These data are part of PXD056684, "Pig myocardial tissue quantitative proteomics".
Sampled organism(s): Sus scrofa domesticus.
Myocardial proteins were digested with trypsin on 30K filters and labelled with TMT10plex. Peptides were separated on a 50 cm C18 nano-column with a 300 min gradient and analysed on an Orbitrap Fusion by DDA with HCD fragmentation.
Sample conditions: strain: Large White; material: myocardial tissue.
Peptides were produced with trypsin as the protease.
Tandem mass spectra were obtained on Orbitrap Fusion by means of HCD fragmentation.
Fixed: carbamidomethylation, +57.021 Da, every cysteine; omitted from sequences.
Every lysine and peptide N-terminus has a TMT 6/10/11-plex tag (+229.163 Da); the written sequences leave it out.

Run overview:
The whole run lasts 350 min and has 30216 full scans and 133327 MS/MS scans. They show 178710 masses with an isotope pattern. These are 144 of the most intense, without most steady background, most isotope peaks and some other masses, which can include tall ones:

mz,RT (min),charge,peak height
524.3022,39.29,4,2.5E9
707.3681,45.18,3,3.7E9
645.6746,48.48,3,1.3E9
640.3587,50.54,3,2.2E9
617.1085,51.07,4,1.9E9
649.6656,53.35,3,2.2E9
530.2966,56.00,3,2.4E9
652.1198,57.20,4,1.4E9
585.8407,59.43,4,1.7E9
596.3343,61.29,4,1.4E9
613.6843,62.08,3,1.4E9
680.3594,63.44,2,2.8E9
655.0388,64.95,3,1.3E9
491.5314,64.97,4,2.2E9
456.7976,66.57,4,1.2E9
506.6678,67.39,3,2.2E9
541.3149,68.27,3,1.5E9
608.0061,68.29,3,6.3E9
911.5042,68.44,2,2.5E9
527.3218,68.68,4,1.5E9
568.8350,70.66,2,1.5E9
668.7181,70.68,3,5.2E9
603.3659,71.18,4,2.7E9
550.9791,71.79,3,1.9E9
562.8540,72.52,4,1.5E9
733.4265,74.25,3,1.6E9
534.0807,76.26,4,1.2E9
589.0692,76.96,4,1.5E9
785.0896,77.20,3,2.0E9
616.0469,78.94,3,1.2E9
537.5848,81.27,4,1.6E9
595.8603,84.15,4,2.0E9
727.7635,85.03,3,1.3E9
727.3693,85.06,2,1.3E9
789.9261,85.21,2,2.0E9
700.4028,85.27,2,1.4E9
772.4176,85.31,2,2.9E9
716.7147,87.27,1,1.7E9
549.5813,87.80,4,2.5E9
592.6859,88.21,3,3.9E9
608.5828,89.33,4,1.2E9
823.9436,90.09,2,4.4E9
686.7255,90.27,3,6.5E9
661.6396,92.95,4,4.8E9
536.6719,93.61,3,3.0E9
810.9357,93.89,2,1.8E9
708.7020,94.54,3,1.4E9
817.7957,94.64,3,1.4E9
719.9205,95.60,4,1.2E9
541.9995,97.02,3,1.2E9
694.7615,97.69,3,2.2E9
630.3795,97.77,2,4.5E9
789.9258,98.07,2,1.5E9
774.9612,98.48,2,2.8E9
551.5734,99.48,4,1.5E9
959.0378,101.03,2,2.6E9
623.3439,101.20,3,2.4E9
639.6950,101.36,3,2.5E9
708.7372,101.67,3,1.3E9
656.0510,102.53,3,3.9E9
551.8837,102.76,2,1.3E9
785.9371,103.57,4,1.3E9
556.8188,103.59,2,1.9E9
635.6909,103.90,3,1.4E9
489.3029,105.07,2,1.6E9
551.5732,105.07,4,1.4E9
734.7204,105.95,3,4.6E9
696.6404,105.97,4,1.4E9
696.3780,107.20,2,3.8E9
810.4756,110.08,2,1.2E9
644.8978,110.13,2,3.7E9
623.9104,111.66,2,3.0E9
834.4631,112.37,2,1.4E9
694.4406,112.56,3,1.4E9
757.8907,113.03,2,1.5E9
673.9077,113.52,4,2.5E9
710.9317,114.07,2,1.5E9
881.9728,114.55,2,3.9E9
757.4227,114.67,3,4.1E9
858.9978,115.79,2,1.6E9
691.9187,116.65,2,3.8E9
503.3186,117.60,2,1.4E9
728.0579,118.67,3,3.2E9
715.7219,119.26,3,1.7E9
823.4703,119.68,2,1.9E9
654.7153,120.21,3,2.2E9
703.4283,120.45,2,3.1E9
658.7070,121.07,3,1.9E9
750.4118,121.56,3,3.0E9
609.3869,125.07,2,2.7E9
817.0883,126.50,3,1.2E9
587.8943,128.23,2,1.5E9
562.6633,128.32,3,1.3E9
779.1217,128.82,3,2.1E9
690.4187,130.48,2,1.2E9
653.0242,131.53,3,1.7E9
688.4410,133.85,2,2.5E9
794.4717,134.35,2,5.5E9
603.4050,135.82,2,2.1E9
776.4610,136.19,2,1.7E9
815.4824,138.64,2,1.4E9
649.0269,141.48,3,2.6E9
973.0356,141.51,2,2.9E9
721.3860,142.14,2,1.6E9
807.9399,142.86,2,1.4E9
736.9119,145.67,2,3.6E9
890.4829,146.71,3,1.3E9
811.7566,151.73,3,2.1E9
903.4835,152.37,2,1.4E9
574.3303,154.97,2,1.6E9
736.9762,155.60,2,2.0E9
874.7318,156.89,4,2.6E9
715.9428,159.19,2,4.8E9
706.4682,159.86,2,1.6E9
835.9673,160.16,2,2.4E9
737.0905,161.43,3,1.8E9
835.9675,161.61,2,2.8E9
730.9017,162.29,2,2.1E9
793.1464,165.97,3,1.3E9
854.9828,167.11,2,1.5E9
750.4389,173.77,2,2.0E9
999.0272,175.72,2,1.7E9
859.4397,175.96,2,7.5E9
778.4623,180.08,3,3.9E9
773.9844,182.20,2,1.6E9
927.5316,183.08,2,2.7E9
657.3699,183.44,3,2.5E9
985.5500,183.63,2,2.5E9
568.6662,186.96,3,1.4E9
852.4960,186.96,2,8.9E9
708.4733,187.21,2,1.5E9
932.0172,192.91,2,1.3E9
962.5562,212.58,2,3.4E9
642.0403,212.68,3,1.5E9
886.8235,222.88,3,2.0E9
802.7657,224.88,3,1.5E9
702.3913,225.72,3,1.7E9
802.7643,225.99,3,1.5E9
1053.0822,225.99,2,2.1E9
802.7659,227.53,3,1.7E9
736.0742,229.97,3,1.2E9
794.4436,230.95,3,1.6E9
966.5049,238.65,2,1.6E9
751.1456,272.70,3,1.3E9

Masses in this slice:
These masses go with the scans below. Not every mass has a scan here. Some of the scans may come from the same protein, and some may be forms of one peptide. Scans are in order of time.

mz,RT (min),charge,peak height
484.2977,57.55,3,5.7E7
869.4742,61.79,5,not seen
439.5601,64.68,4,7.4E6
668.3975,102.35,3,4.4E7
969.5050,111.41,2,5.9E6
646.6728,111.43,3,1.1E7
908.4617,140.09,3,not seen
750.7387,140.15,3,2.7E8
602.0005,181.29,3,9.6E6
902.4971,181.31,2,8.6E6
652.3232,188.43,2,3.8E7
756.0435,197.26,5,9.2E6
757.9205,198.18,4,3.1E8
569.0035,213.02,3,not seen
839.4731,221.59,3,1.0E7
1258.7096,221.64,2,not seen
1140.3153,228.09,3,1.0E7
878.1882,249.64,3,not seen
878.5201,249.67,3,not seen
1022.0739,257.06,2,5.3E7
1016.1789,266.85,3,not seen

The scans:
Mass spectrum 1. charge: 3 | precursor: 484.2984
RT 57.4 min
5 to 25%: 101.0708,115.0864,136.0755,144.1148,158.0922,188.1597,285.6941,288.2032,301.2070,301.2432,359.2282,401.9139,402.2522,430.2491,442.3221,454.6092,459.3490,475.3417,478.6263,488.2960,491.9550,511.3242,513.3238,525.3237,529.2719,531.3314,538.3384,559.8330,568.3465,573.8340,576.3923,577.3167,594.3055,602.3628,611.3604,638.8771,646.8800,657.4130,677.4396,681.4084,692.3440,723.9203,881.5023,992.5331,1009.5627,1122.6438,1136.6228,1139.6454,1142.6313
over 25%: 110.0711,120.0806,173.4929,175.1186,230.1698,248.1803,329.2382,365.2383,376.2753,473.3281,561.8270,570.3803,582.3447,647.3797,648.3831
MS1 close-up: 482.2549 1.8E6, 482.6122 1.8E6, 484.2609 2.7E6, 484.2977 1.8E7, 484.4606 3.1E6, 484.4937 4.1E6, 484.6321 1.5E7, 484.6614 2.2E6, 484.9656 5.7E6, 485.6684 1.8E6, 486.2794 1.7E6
First choice: VLQVNHVRTR (prob. 99%)
From: Glutamate receptor interacting protein 2 (GRIP2, A0A8D0JZ49)
Peaks accounted for: 101.0708: immonium Q; 110.0711: immonium H; 158.0922: y1-NH3; 175.1186: y1; 230.1698: tag ion; 301.2432: a1; 329.2382: b1; 442.3221: b2; 478.6263: p-NH3 3+; 513.3238: y4-H2O; 531.3314: y4; 561.8270: y9 2+; 570.3803: b3; 881.5023: y7; 992.5331: y8-NH3; 1009.5627: y8; 1122.6438: y9

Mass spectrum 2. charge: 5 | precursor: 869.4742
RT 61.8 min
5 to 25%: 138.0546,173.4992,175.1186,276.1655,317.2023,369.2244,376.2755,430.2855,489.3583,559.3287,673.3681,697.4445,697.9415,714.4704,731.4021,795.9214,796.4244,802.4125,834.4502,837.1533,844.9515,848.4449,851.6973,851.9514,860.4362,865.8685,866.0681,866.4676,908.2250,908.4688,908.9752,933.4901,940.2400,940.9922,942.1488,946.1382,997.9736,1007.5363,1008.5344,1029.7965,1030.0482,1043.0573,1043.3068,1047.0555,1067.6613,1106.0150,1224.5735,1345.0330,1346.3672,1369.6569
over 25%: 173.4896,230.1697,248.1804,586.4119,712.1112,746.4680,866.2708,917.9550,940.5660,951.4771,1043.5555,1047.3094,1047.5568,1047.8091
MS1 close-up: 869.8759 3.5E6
First choice: SLENETSNKEEDCQSPTSKPPKPEQPLK (prob. 99%)
From: Eukaryotic translation initiation factor 4B (A0A8D1VS30)
Peaks accounted for: 230.1697: tag ion; 317.2023: b1; 376.2755: y1; 430.2855: b2; 489.3583: y2; 559.3287: b3; 586.4119: y3; 673.3681: b4; 697.4445: y4-NH3; 697.9415: y8 2+; 712.1112: y13 3+; 714.4704: y4; 731.4021: b9 2+; 746.4680: y9 2+; 795.9214: b10 2+; 796.4244: b10 2+ isotope; 802.4125: b5; 837.1533: y16 3+; 860.4362: b11 2+; 865.8685: p-H2O 5+; 866.0681: p-NH3 5+; 866.2708: p-NH3 5+ isotope; 866.4676: p-NH3 5+ 2nd isotope; 917.9550: b12 2+; 940.5660: y6; 951.4771: b19 3+; 997.9736: b13 2+; 1067.6613: y13 2+

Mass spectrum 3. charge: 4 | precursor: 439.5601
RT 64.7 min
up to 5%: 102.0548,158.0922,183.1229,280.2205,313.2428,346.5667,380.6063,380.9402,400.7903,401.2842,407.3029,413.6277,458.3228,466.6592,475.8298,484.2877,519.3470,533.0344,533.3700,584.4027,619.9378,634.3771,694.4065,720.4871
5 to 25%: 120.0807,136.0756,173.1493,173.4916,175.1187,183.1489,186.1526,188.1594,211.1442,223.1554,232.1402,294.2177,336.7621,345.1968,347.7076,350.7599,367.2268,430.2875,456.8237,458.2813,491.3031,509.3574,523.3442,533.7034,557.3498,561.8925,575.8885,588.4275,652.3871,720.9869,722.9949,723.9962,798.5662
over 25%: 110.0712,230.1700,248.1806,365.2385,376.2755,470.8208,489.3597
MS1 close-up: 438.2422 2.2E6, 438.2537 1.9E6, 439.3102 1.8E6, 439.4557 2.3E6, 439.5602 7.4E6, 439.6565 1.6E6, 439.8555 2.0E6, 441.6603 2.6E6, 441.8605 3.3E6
First choice: KLTRPLVLK (prob. 99%)
From: Copine-3 (WWP1, A0A8D1GC38)
Peaks accounted for: 230.1700: tag ion; 294.2177: b1 2+; 350.7599: b2 2+; 376.2755: y1; 401.2842: b3 2+; 470.8208: b4-NH3 2+; 489.3597: y2; 519.3470: b5-NH3 2+; 575.8885: b6-NH3 2+; 584.4027: b6 2+; 588.4275: y3; 798.5662: y5

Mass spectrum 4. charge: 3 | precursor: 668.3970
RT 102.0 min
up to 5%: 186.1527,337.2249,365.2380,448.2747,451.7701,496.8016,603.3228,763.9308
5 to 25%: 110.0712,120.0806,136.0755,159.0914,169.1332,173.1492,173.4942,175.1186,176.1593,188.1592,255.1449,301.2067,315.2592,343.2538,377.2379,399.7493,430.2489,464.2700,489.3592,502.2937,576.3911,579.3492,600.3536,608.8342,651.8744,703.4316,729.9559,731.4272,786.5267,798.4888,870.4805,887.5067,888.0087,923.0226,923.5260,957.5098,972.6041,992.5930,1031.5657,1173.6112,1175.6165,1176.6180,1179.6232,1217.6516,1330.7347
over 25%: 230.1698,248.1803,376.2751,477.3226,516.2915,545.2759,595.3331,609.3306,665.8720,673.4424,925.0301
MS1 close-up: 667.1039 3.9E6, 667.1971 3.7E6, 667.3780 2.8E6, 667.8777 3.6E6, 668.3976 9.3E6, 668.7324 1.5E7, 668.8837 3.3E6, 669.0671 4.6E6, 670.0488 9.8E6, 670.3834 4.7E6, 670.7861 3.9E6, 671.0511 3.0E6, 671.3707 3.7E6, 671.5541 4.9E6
First choice: AEDKEWLPVTK (prob. 99%)
From: Small ribosomal subunit protein uS5 (RPS2, A0A8D0NC99)
Peaks accounted for: 159.0914: immonium W; 230.1698: tag ion; 301.2067: b1; 337.2249: y4 2+; 376.2751: y1; 430.2489: b2; 451.7701: b4 2+; 477.3226: y2; 516.2915: b5 2+; 545.2759: b3; 576.3911: y3; 609.3306: b6 2+; 665.8720: b7 2+; 673.4424: y4; 729.9559: y8 2+; 763.9308: b9 2+; 786.5267: y5; 972.6041: y6; 1031.5657: b5; 1217.6516: b6; 1330.7347: b7

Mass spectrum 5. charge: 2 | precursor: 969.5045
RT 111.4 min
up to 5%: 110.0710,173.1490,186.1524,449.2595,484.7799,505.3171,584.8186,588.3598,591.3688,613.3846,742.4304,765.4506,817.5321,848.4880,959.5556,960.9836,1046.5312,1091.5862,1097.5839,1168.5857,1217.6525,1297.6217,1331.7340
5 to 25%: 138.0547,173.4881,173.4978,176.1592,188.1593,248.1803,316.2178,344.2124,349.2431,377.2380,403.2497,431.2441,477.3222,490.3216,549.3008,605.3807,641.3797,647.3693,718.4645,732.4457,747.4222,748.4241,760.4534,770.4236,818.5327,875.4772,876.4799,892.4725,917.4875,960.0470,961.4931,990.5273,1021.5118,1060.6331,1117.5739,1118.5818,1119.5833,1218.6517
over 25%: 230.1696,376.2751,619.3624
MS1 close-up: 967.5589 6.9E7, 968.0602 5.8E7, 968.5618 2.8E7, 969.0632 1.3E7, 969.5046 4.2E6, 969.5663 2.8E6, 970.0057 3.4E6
First choice: NSPIEFECINEK (prob. 99%)
From: Copine-3 (WWP1, A0A8D1GC38)
Peaks accounted for: 230.1696: tag ion; 316.2178: a1; 344.2124: b1; 376.2751: y1; 403.2497: a2; 431.2441: b2; 505.3171: y2; 613.3846: a4; 619.3624: y3; 641.3797: b4; 732.4457: y4; 742.4304: a5; 770.4236: b5; 892.4725: y5; 917.4875: b6; 960.9836: p-NH3 2+; 961.4931: p-NH3 2+ isotope; 1021.5118: y6; 1046.5312: b7; 1168.5857: y7; 1297.6217: y8

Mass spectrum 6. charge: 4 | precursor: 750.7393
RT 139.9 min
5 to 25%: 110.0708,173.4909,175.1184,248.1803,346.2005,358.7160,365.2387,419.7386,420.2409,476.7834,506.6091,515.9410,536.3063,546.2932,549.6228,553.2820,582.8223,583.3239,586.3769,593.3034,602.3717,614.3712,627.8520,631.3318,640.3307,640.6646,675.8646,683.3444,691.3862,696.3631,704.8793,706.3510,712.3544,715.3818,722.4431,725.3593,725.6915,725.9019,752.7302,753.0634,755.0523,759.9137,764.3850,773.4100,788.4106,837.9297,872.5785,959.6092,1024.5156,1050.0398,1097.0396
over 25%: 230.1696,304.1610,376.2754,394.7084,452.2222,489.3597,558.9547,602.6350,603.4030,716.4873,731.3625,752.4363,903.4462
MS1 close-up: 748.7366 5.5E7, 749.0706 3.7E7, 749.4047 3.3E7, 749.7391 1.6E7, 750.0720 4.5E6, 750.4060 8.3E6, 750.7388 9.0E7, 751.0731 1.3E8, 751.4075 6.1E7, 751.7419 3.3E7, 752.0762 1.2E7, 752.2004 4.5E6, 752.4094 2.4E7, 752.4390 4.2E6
First choice: unidentified

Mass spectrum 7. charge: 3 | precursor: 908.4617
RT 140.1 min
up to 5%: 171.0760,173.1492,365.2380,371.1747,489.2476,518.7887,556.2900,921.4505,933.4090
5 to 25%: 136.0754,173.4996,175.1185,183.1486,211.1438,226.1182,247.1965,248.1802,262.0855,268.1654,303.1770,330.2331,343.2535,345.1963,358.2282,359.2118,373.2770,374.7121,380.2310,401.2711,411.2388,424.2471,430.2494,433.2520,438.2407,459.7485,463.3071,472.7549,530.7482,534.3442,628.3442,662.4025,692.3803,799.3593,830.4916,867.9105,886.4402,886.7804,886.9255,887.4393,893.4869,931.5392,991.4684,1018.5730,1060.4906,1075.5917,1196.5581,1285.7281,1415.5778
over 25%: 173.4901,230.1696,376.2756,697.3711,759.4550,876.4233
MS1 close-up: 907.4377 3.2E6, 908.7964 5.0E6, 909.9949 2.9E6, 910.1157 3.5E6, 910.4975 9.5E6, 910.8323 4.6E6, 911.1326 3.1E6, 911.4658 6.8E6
First choice: no reliable match

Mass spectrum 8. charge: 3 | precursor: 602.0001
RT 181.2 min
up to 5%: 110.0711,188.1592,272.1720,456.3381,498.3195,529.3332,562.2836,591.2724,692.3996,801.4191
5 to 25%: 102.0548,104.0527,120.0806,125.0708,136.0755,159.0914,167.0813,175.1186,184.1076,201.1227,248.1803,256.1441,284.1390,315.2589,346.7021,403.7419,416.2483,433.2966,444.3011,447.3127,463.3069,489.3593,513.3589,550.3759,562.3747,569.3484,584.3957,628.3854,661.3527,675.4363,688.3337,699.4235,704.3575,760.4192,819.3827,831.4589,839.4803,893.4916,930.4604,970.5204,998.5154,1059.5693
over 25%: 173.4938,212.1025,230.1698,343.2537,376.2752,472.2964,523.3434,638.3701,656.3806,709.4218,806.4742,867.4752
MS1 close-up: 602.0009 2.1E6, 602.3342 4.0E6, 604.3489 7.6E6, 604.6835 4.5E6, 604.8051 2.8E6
First choice: LEPSPNMPWFK (prob. 99%)
From: Eukaryotic translation elongation factor 1 alpha 2 (EEF1A2, A0A8D0T428)
Peaks accounted for: 102.0548: immonium E; 104.0527: immonium M; 120.0806: immonium F; 159.0914: immonium W; 184.1076: PN-CO internal; 212.1025: PN internal; 230.1698: tag ion; 256.1441: PW-CO internal; 284.1390: PW internal; 315.2589: a1; 343.2537: b1; 346.7021: y3-NH3 2+; 376.2752: y1; 403.7419: y4 2+; 444.3011: a2; 472.2964: b2; 523.3434: y2; 569.3484: b3; 628.3854: a4; 638.3701: b4-H2O; 656.3806: b4; 692.3996: y3-NH3; 709.4218: y3; 806.4742: y4; 839.4803: a6; 867.4752: b6; 970.5204: a7; 998.5154: b7

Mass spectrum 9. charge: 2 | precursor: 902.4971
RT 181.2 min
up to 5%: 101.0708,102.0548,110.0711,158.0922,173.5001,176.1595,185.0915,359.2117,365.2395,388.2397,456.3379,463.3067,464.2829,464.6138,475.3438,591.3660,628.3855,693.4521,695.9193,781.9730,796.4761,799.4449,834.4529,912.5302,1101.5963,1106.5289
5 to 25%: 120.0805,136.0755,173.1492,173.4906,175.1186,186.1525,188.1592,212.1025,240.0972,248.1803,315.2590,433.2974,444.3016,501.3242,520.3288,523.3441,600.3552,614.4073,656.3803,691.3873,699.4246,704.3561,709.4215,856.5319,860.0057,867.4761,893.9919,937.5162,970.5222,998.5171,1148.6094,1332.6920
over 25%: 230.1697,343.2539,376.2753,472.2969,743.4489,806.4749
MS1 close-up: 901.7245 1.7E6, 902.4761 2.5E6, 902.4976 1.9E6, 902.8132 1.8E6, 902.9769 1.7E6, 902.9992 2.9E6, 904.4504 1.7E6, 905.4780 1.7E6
The same neutral mass as scan 8, at another charge and at about the same time. Recurring here: scan 8's b2, b4, b6, b7, y1, y2, y3 and y4.
First choice: LEPSPNMPWFK (prob. 99%)
From: Eukaryotic translation elongation factor 1 alpha 2 (EEF1A2, A0A8D0T428)
Peaks accounted for: 102.0548: immonium E; 120.0805: immonium F; 185.0915: PS internal; 212.1025: PN internal; 230.1697: tag ion; 315.2590: a1; 343.2539: b1; 376.2753: y1; 444.3016: a2; 472.2969: b2; 523.3441: y2; 628.3855: a4; 656.3803: b4; 709.4215: y3; 806.4749: y4; 867.4761: b6; 937.5162: y5; 970.5222: a7; 998.5171: b7; 1148.6094: y7; 1332.6920: y9

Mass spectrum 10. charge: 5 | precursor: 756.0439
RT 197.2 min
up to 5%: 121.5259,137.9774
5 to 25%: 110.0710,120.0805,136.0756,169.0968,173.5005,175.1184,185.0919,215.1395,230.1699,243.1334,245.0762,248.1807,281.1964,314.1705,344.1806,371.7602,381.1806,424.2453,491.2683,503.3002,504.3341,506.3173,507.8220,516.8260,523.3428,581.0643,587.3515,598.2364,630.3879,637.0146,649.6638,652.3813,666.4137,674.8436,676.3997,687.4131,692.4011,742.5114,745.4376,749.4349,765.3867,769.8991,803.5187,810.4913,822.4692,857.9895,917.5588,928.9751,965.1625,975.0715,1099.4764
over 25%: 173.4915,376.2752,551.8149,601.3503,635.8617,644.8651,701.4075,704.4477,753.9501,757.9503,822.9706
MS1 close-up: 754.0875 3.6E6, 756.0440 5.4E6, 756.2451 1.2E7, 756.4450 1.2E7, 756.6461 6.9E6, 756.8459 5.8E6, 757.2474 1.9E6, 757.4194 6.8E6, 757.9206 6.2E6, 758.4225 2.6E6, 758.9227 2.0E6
First choice: KEGNASGVSLLEALDTILPPTRPTDKPLR (prob. 90%)
From: Eukaryotic translation elongation factor 1 alpha 2 (EEF1A2, A0A8D0T428)
Peaks accounted for: 175.1184: y1; 215.1395: TI internal; 230.1699: tag ion; 243.1334: LE internal; 314.1705: LEA internal; 371.7602: y4 2+; 551.8149: b7 2+; 601.3503: b8 2+; 635.8617: b9-H2O 2+; 644.8651: b9 2+; 692.4011: b10-H2O 2+; 701.4075: b10 2+; 742.5114: y4; 745.4376: y11-NH3 2+; 749.4349: b11-NH3 2+; 753.9501: y11 2+; 757.9503: b11 2+; 810.4913: y12 2+; 822.4692: b12 2+; 857.9895: b13 2+; 917.5588: y14 2+; 975.0715: y15 2+

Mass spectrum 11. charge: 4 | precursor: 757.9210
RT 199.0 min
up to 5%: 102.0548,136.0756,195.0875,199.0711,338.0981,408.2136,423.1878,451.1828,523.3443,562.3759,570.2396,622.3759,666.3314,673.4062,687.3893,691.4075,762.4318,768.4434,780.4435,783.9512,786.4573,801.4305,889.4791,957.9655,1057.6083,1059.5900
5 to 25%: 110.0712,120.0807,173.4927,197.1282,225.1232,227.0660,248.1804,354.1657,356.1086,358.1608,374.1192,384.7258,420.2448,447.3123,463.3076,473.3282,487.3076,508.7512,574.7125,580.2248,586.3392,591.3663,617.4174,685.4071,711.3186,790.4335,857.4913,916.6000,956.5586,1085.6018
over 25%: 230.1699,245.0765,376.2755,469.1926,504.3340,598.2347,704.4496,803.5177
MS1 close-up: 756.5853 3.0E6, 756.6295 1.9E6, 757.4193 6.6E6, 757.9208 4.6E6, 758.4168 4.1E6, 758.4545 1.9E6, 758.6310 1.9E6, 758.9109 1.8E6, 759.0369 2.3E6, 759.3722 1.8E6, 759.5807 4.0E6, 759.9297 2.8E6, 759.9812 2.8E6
First choice: unidentified

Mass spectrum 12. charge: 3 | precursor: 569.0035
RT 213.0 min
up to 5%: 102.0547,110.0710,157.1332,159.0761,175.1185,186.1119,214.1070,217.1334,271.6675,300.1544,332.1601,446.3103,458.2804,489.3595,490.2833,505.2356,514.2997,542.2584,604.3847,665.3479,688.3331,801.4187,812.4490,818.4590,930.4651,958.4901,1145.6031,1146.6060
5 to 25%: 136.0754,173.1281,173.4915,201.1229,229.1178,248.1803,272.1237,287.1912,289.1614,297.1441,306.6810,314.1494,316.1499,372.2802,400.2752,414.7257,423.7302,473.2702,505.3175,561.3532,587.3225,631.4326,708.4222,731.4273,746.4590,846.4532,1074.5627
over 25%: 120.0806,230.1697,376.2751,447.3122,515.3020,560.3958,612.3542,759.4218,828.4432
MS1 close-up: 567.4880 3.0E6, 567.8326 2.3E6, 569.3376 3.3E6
First choice: GIDPFSLDALAK (prob. 99%)
From: T-complex protein 1 subunit zeta (CCT6A, A0A8D1NN34)
Peaks accounted for: 120.0806: immonium F; 173.1281: SL-CO internal; 201.1229: SL internal; 229.1178: ID internal; 230.1697: tag ion; 287.1912: b1; 300.1544: LDA internal; 314.1494: PFS-H2O internal; 316.1499: SLD internal; 332.1601: PFS internal; 372.2802: a2; 376.2751: y1; 400.2752: b2; 447.3122: y2; 515.3020: b3; 560.3958: y3; 612.3542: b4; 631.4326: y4; 731.4273: a5; 746.4590: y5; 759.4218: b5; 818.4590: a6; 828.4432: b6-H2O; 846.4532: b6; 1074.5627: b8; 1145.6031: b9; 1146.6060: b9 isotope

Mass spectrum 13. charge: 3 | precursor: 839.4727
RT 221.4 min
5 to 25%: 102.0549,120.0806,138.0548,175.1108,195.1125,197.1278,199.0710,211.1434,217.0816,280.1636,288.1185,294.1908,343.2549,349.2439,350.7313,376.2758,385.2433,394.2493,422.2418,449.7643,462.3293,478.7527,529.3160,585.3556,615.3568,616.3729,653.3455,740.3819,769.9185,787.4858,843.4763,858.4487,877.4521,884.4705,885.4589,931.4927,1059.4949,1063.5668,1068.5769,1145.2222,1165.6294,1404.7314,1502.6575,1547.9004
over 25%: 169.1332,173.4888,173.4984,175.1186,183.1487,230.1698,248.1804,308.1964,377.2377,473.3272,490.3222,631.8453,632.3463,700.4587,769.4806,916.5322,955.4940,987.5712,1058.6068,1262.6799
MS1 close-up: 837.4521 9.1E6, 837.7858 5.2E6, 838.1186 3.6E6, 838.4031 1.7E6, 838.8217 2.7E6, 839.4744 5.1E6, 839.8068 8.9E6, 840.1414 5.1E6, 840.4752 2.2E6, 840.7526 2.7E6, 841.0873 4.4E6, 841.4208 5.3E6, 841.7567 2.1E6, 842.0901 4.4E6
First choice: FIPLSEAAPVPPIPNEQQLAR (prob. 99%)
From: COP9 signalosome complex subunit 8 (A0A8D1RF58)
Peaks accounted for: 102.0549: immonium E; 120.0806: immonium F; 169.1332: PV-CO internal; 175.1186: y1; 183.1487: IP-CO internal; 195.1125: PP internal; 197.1278: PV internal; 199.0710: SE-H2O internal; 211.1434: IP internal; 217.0816: SE internal; 230.1698: tag ion; 288.1185: SEA internal; 308.1964: PPI internal; 349.2439: a1; 377.2377: b1; 422.2418: PIPN internal; 462.3293: a2; 490.3222: b2; 615.3568: y5; 631.8453: y11 2+; 632.3463: y11 2+ isotope; 700.4587: b4; 769.4806: b5-H2O; 787.4858: b5; 858.4487: y7; 916.5322: b6; 955.4940: y8; 987.5712: b7; 1058.6068: b8; 1068.5769: y9; 1165.6294: y10; 1262.6799: y11

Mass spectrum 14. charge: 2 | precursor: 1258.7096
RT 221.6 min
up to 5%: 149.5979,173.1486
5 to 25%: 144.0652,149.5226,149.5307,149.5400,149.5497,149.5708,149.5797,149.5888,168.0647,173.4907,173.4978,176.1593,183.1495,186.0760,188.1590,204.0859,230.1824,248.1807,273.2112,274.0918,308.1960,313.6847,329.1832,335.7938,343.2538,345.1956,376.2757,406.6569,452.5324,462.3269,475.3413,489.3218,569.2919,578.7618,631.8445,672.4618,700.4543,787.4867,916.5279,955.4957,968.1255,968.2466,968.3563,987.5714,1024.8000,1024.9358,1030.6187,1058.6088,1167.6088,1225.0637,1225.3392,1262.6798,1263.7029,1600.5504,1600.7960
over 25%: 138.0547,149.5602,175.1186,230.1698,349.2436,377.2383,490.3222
The same neutral mass as scan 13, in a different charge state and at about the same time. Recurring here: that scan's b5, b6, b7, b8, y1, y8, y11 and y11 2+.
First choice: FIPLSEAAPVPPIPNEQQLAR (prob. 99%)
From: COP9 signalosome complex subunit 8 (A0A8D1RF58)
Peaks accounted for: 175.1186: y1; 230.1698: tag ion; 308.1960: PPI internal; 349.2436: a1; 377.2383: b1; 462.3269: a2; 490.3222: b2; 569.2919: PLSEAA internal; 631.8445: y11 2+; 672.4618: a4; 700.4543: b4; 787.4867: b5; 916.5279: b6; 955.4957: y8; 987.5714: b7; 1030.6187: a8; 1058.6088: b8; 1262.6798: y11

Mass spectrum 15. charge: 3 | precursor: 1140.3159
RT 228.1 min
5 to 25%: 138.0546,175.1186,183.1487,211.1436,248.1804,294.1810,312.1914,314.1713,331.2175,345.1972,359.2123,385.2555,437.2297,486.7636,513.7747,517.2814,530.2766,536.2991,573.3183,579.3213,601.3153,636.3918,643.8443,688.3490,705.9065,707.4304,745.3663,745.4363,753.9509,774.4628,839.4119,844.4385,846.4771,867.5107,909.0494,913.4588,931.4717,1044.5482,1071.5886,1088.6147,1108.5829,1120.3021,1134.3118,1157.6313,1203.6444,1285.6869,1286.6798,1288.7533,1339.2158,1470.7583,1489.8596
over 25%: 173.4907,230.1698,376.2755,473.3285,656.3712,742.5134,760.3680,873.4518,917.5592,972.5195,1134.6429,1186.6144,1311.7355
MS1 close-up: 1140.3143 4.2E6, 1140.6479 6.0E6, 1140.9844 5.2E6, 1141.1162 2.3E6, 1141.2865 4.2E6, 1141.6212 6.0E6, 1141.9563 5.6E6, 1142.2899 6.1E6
Against scan 10, the neutral mass is about 357.26 Da lighter. The peaks in common include scan 10's y1, y4, y11 2+ and y14 2+.
First choice: EGNASGVSLLEALDTILPPTRPTDKPLR (prob. 99%)
From: Eukaryotic translation elongation factor 1 alpha 2 (EEF1A2, A0A8D0T428)
Peaks accounted for: 175.1186: y1; 230.1698: tag ion; 314.1713: LEA internal; 331.2175: a1; 359.2123: b1; 385.2555: y3; 530.2766: b3; 573.3183: a4; 601.3153: b4; 688.3490: b5; 742.5134: y4; 745.3663: b6; 745.4363: y11-NH3 2+; 753.9509: y11 2+; 844.4385: b7; 909.0494: y14-NH3 2+; 913.4588: b8-H2O; 917.5592: y14 2+; 931.4717: b8; 1044.5482: b9; 1134.3118: p-H2O 3+; 1134.6429: p-NH3 3+; 1157.6313: b10; 1286.6798: b11; 1339.2158: b24 2+; 1489.8596: y11-NH3

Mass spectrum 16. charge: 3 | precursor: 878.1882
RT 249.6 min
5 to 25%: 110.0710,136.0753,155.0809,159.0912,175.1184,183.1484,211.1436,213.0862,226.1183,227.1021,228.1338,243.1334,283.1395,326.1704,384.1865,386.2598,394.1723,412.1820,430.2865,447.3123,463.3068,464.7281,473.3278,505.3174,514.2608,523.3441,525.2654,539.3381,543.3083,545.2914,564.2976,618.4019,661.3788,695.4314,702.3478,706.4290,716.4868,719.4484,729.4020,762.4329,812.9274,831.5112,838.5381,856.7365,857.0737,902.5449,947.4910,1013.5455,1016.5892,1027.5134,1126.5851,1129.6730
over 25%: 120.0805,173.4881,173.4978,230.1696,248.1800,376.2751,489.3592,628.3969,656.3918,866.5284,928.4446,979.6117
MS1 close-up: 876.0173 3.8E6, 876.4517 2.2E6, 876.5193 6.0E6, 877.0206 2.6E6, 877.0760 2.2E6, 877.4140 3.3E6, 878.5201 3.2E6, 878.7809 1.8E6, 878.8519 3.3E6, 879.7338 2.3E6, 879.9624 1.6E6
First choice: GAQGIPLIPGAGEIINADNIIK (prob. 99%)
From: ATP-binding cassette sub-family D member 3 (ABCD3, A0A0B8RZS8)
Peaks accounted for: 226.1183: PGA internal; 230.1696: tag ion; 283.1395: PGAG internal; 376.2751: y1; 412.1820: PGAGE internal; 489.3592: y2; 525.2654: PGAGEI internal; 543.3083: b4; 628.3969: a5; 656.3918: b5; 716.4868: y4; 831.5112: y5; 838.5381: a7; 866.5284: b7; 902.5449: y6; 979.6117: b8; 1016.5892: y7; 1129.6730: y8

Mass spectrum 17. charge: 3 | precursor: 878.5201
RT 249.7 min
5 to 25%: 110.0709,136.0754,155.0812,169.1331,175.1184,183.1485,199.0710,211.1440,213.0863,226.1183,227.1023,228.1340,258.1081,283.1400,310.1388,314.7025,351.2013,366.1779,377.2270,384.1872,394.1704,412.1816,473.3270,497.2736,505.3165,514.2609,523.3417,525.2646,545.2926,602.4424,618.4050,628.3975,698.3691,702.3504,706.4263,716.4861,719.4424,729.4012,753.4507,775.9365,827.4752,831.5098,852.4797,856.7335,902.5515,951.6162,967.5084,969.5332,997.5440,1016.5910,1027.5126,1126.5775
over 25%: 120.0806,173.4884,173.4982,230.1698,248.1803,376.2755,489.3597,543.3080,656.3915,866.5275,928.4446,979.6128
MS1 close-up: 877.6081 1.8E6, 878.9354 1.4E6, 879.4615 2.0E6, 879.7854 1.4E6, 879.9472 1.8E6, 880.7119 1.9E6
First choice: GAQGIPLIPGAGEIINADNIIK at M+1 (prob. 99%)
From: ATP-binding cassette sub-family D member 3 (ABCD3, A0A0B8RZS8)
Peaks accounted for: 226.1183: PGA internal; 230.1698: tag ion; 258.1081: AGE internal; 283.1400: PGAG internal; 376.2755: y1; 412.1816: PGAGE internal; 489.3597: y2; 525.2646: PGAGEI internal; 543.3080: b4; 602.4424: y3; 628.3975: a5; 656.3915: b5; 716.4861: y4; 753.4507: b6; 827.4752: y14 2+; 831.5098: y5; 866.5275: b7; 902.5515: y6; 951.6162: a8; 979.6128: b8; 1016.5910: y7

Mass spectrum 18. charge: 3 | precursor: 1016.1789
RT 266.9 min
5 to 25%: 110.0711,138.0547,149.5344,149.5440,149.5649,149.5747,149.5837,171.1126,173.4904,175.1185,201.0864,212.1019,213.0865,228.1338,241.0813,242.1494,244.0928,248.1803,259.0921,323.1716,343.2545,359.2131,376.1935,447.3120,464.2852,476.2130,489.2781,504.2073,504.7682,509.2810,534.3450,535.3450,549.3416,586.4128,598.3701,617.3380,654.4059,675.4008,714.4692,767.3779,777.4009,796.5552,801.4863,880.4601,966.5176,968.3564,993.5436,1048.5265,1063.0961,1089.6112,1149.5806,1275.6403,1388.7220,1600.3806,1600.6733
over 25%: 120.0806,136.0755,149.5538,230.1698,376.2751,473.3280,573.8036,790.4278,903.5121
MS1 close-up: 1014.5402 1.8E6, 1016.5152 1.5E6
First choice: no confident match

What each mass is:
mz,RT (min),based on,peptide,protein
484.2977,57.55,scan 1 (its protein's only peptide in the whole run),VLQVNHVRTR,GRIP2 (rests on one peptide)
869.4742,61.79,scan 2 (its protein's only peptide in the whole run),SLENETSNKEEDCQSPTSKPPKPEQPLK,Eukaryotic translation initiation factor 4B (A0A8D1VS30) (rests on one peptide)
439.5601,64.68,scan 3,KLTRPLVLK,WWP1
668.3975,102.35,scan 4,AEDKEWLPVTK,RPS2
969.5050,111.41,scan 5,NSPIEFECINEK,WWP1
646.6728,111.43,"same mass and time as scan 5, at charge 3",NSPIEFECINEK,WWP1
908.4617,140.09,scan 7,no label,-
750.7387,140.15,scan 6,no label,-
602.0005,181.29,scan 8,LEPSPNMPWFK,EEF1A2
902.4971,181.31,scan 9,LEPSPNMPWFK,EEF1A2
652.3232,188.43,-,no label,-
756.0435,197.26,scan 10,KEGNASGVSLLEALDTILPPTRPTDKPLR,EEF1A2
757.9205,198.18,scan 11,no label,-
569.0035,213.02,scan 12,GIDPFSLDALAK,CCT6A
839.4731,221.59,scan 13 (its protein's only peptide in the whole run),FIPLSEAAPVPPIPNEQQLAR,COP9 signalosome complex subunit 8 (A0A8D1RF58) (rests on one peptide)
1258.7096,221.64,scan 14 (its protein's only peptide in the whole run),FIPLSEAAPVPPIPNEQQLAR,COP9 signalosome complex subunit 8 (A0A8D1RF58) (rests on one peptide)
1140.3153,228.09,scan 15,EGNASGVSLLEALDTILPPTRPTDKPLR,EEF1A2
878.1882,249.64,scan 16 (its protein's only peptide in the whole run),GAQGIPLIPGAGEIINADNIIK,ABCD3 (rests on one peptide)
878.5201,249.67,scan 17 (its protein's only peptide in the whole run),GAQGIPLIPGAGEIINADNIIK at M+1,ABCD3 (rests on one peptide)
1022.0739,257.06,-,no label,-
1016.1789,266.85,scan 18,no label,-

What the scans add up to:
- Scans 3 and 5: 2 peptides of Copine-3 (WWP1, A0A8D1GC38). These scans cover residues 148-156 and 280-291 of its 571 residues.
- Scans 8, 9, 10 and 15: 3 peptides of Eukaryotic translation elongation factor 1 alpha 2 (EEF1A2, A0A8D0T428). These scans cover residues 387-397 and 404-432 of its 648 residues.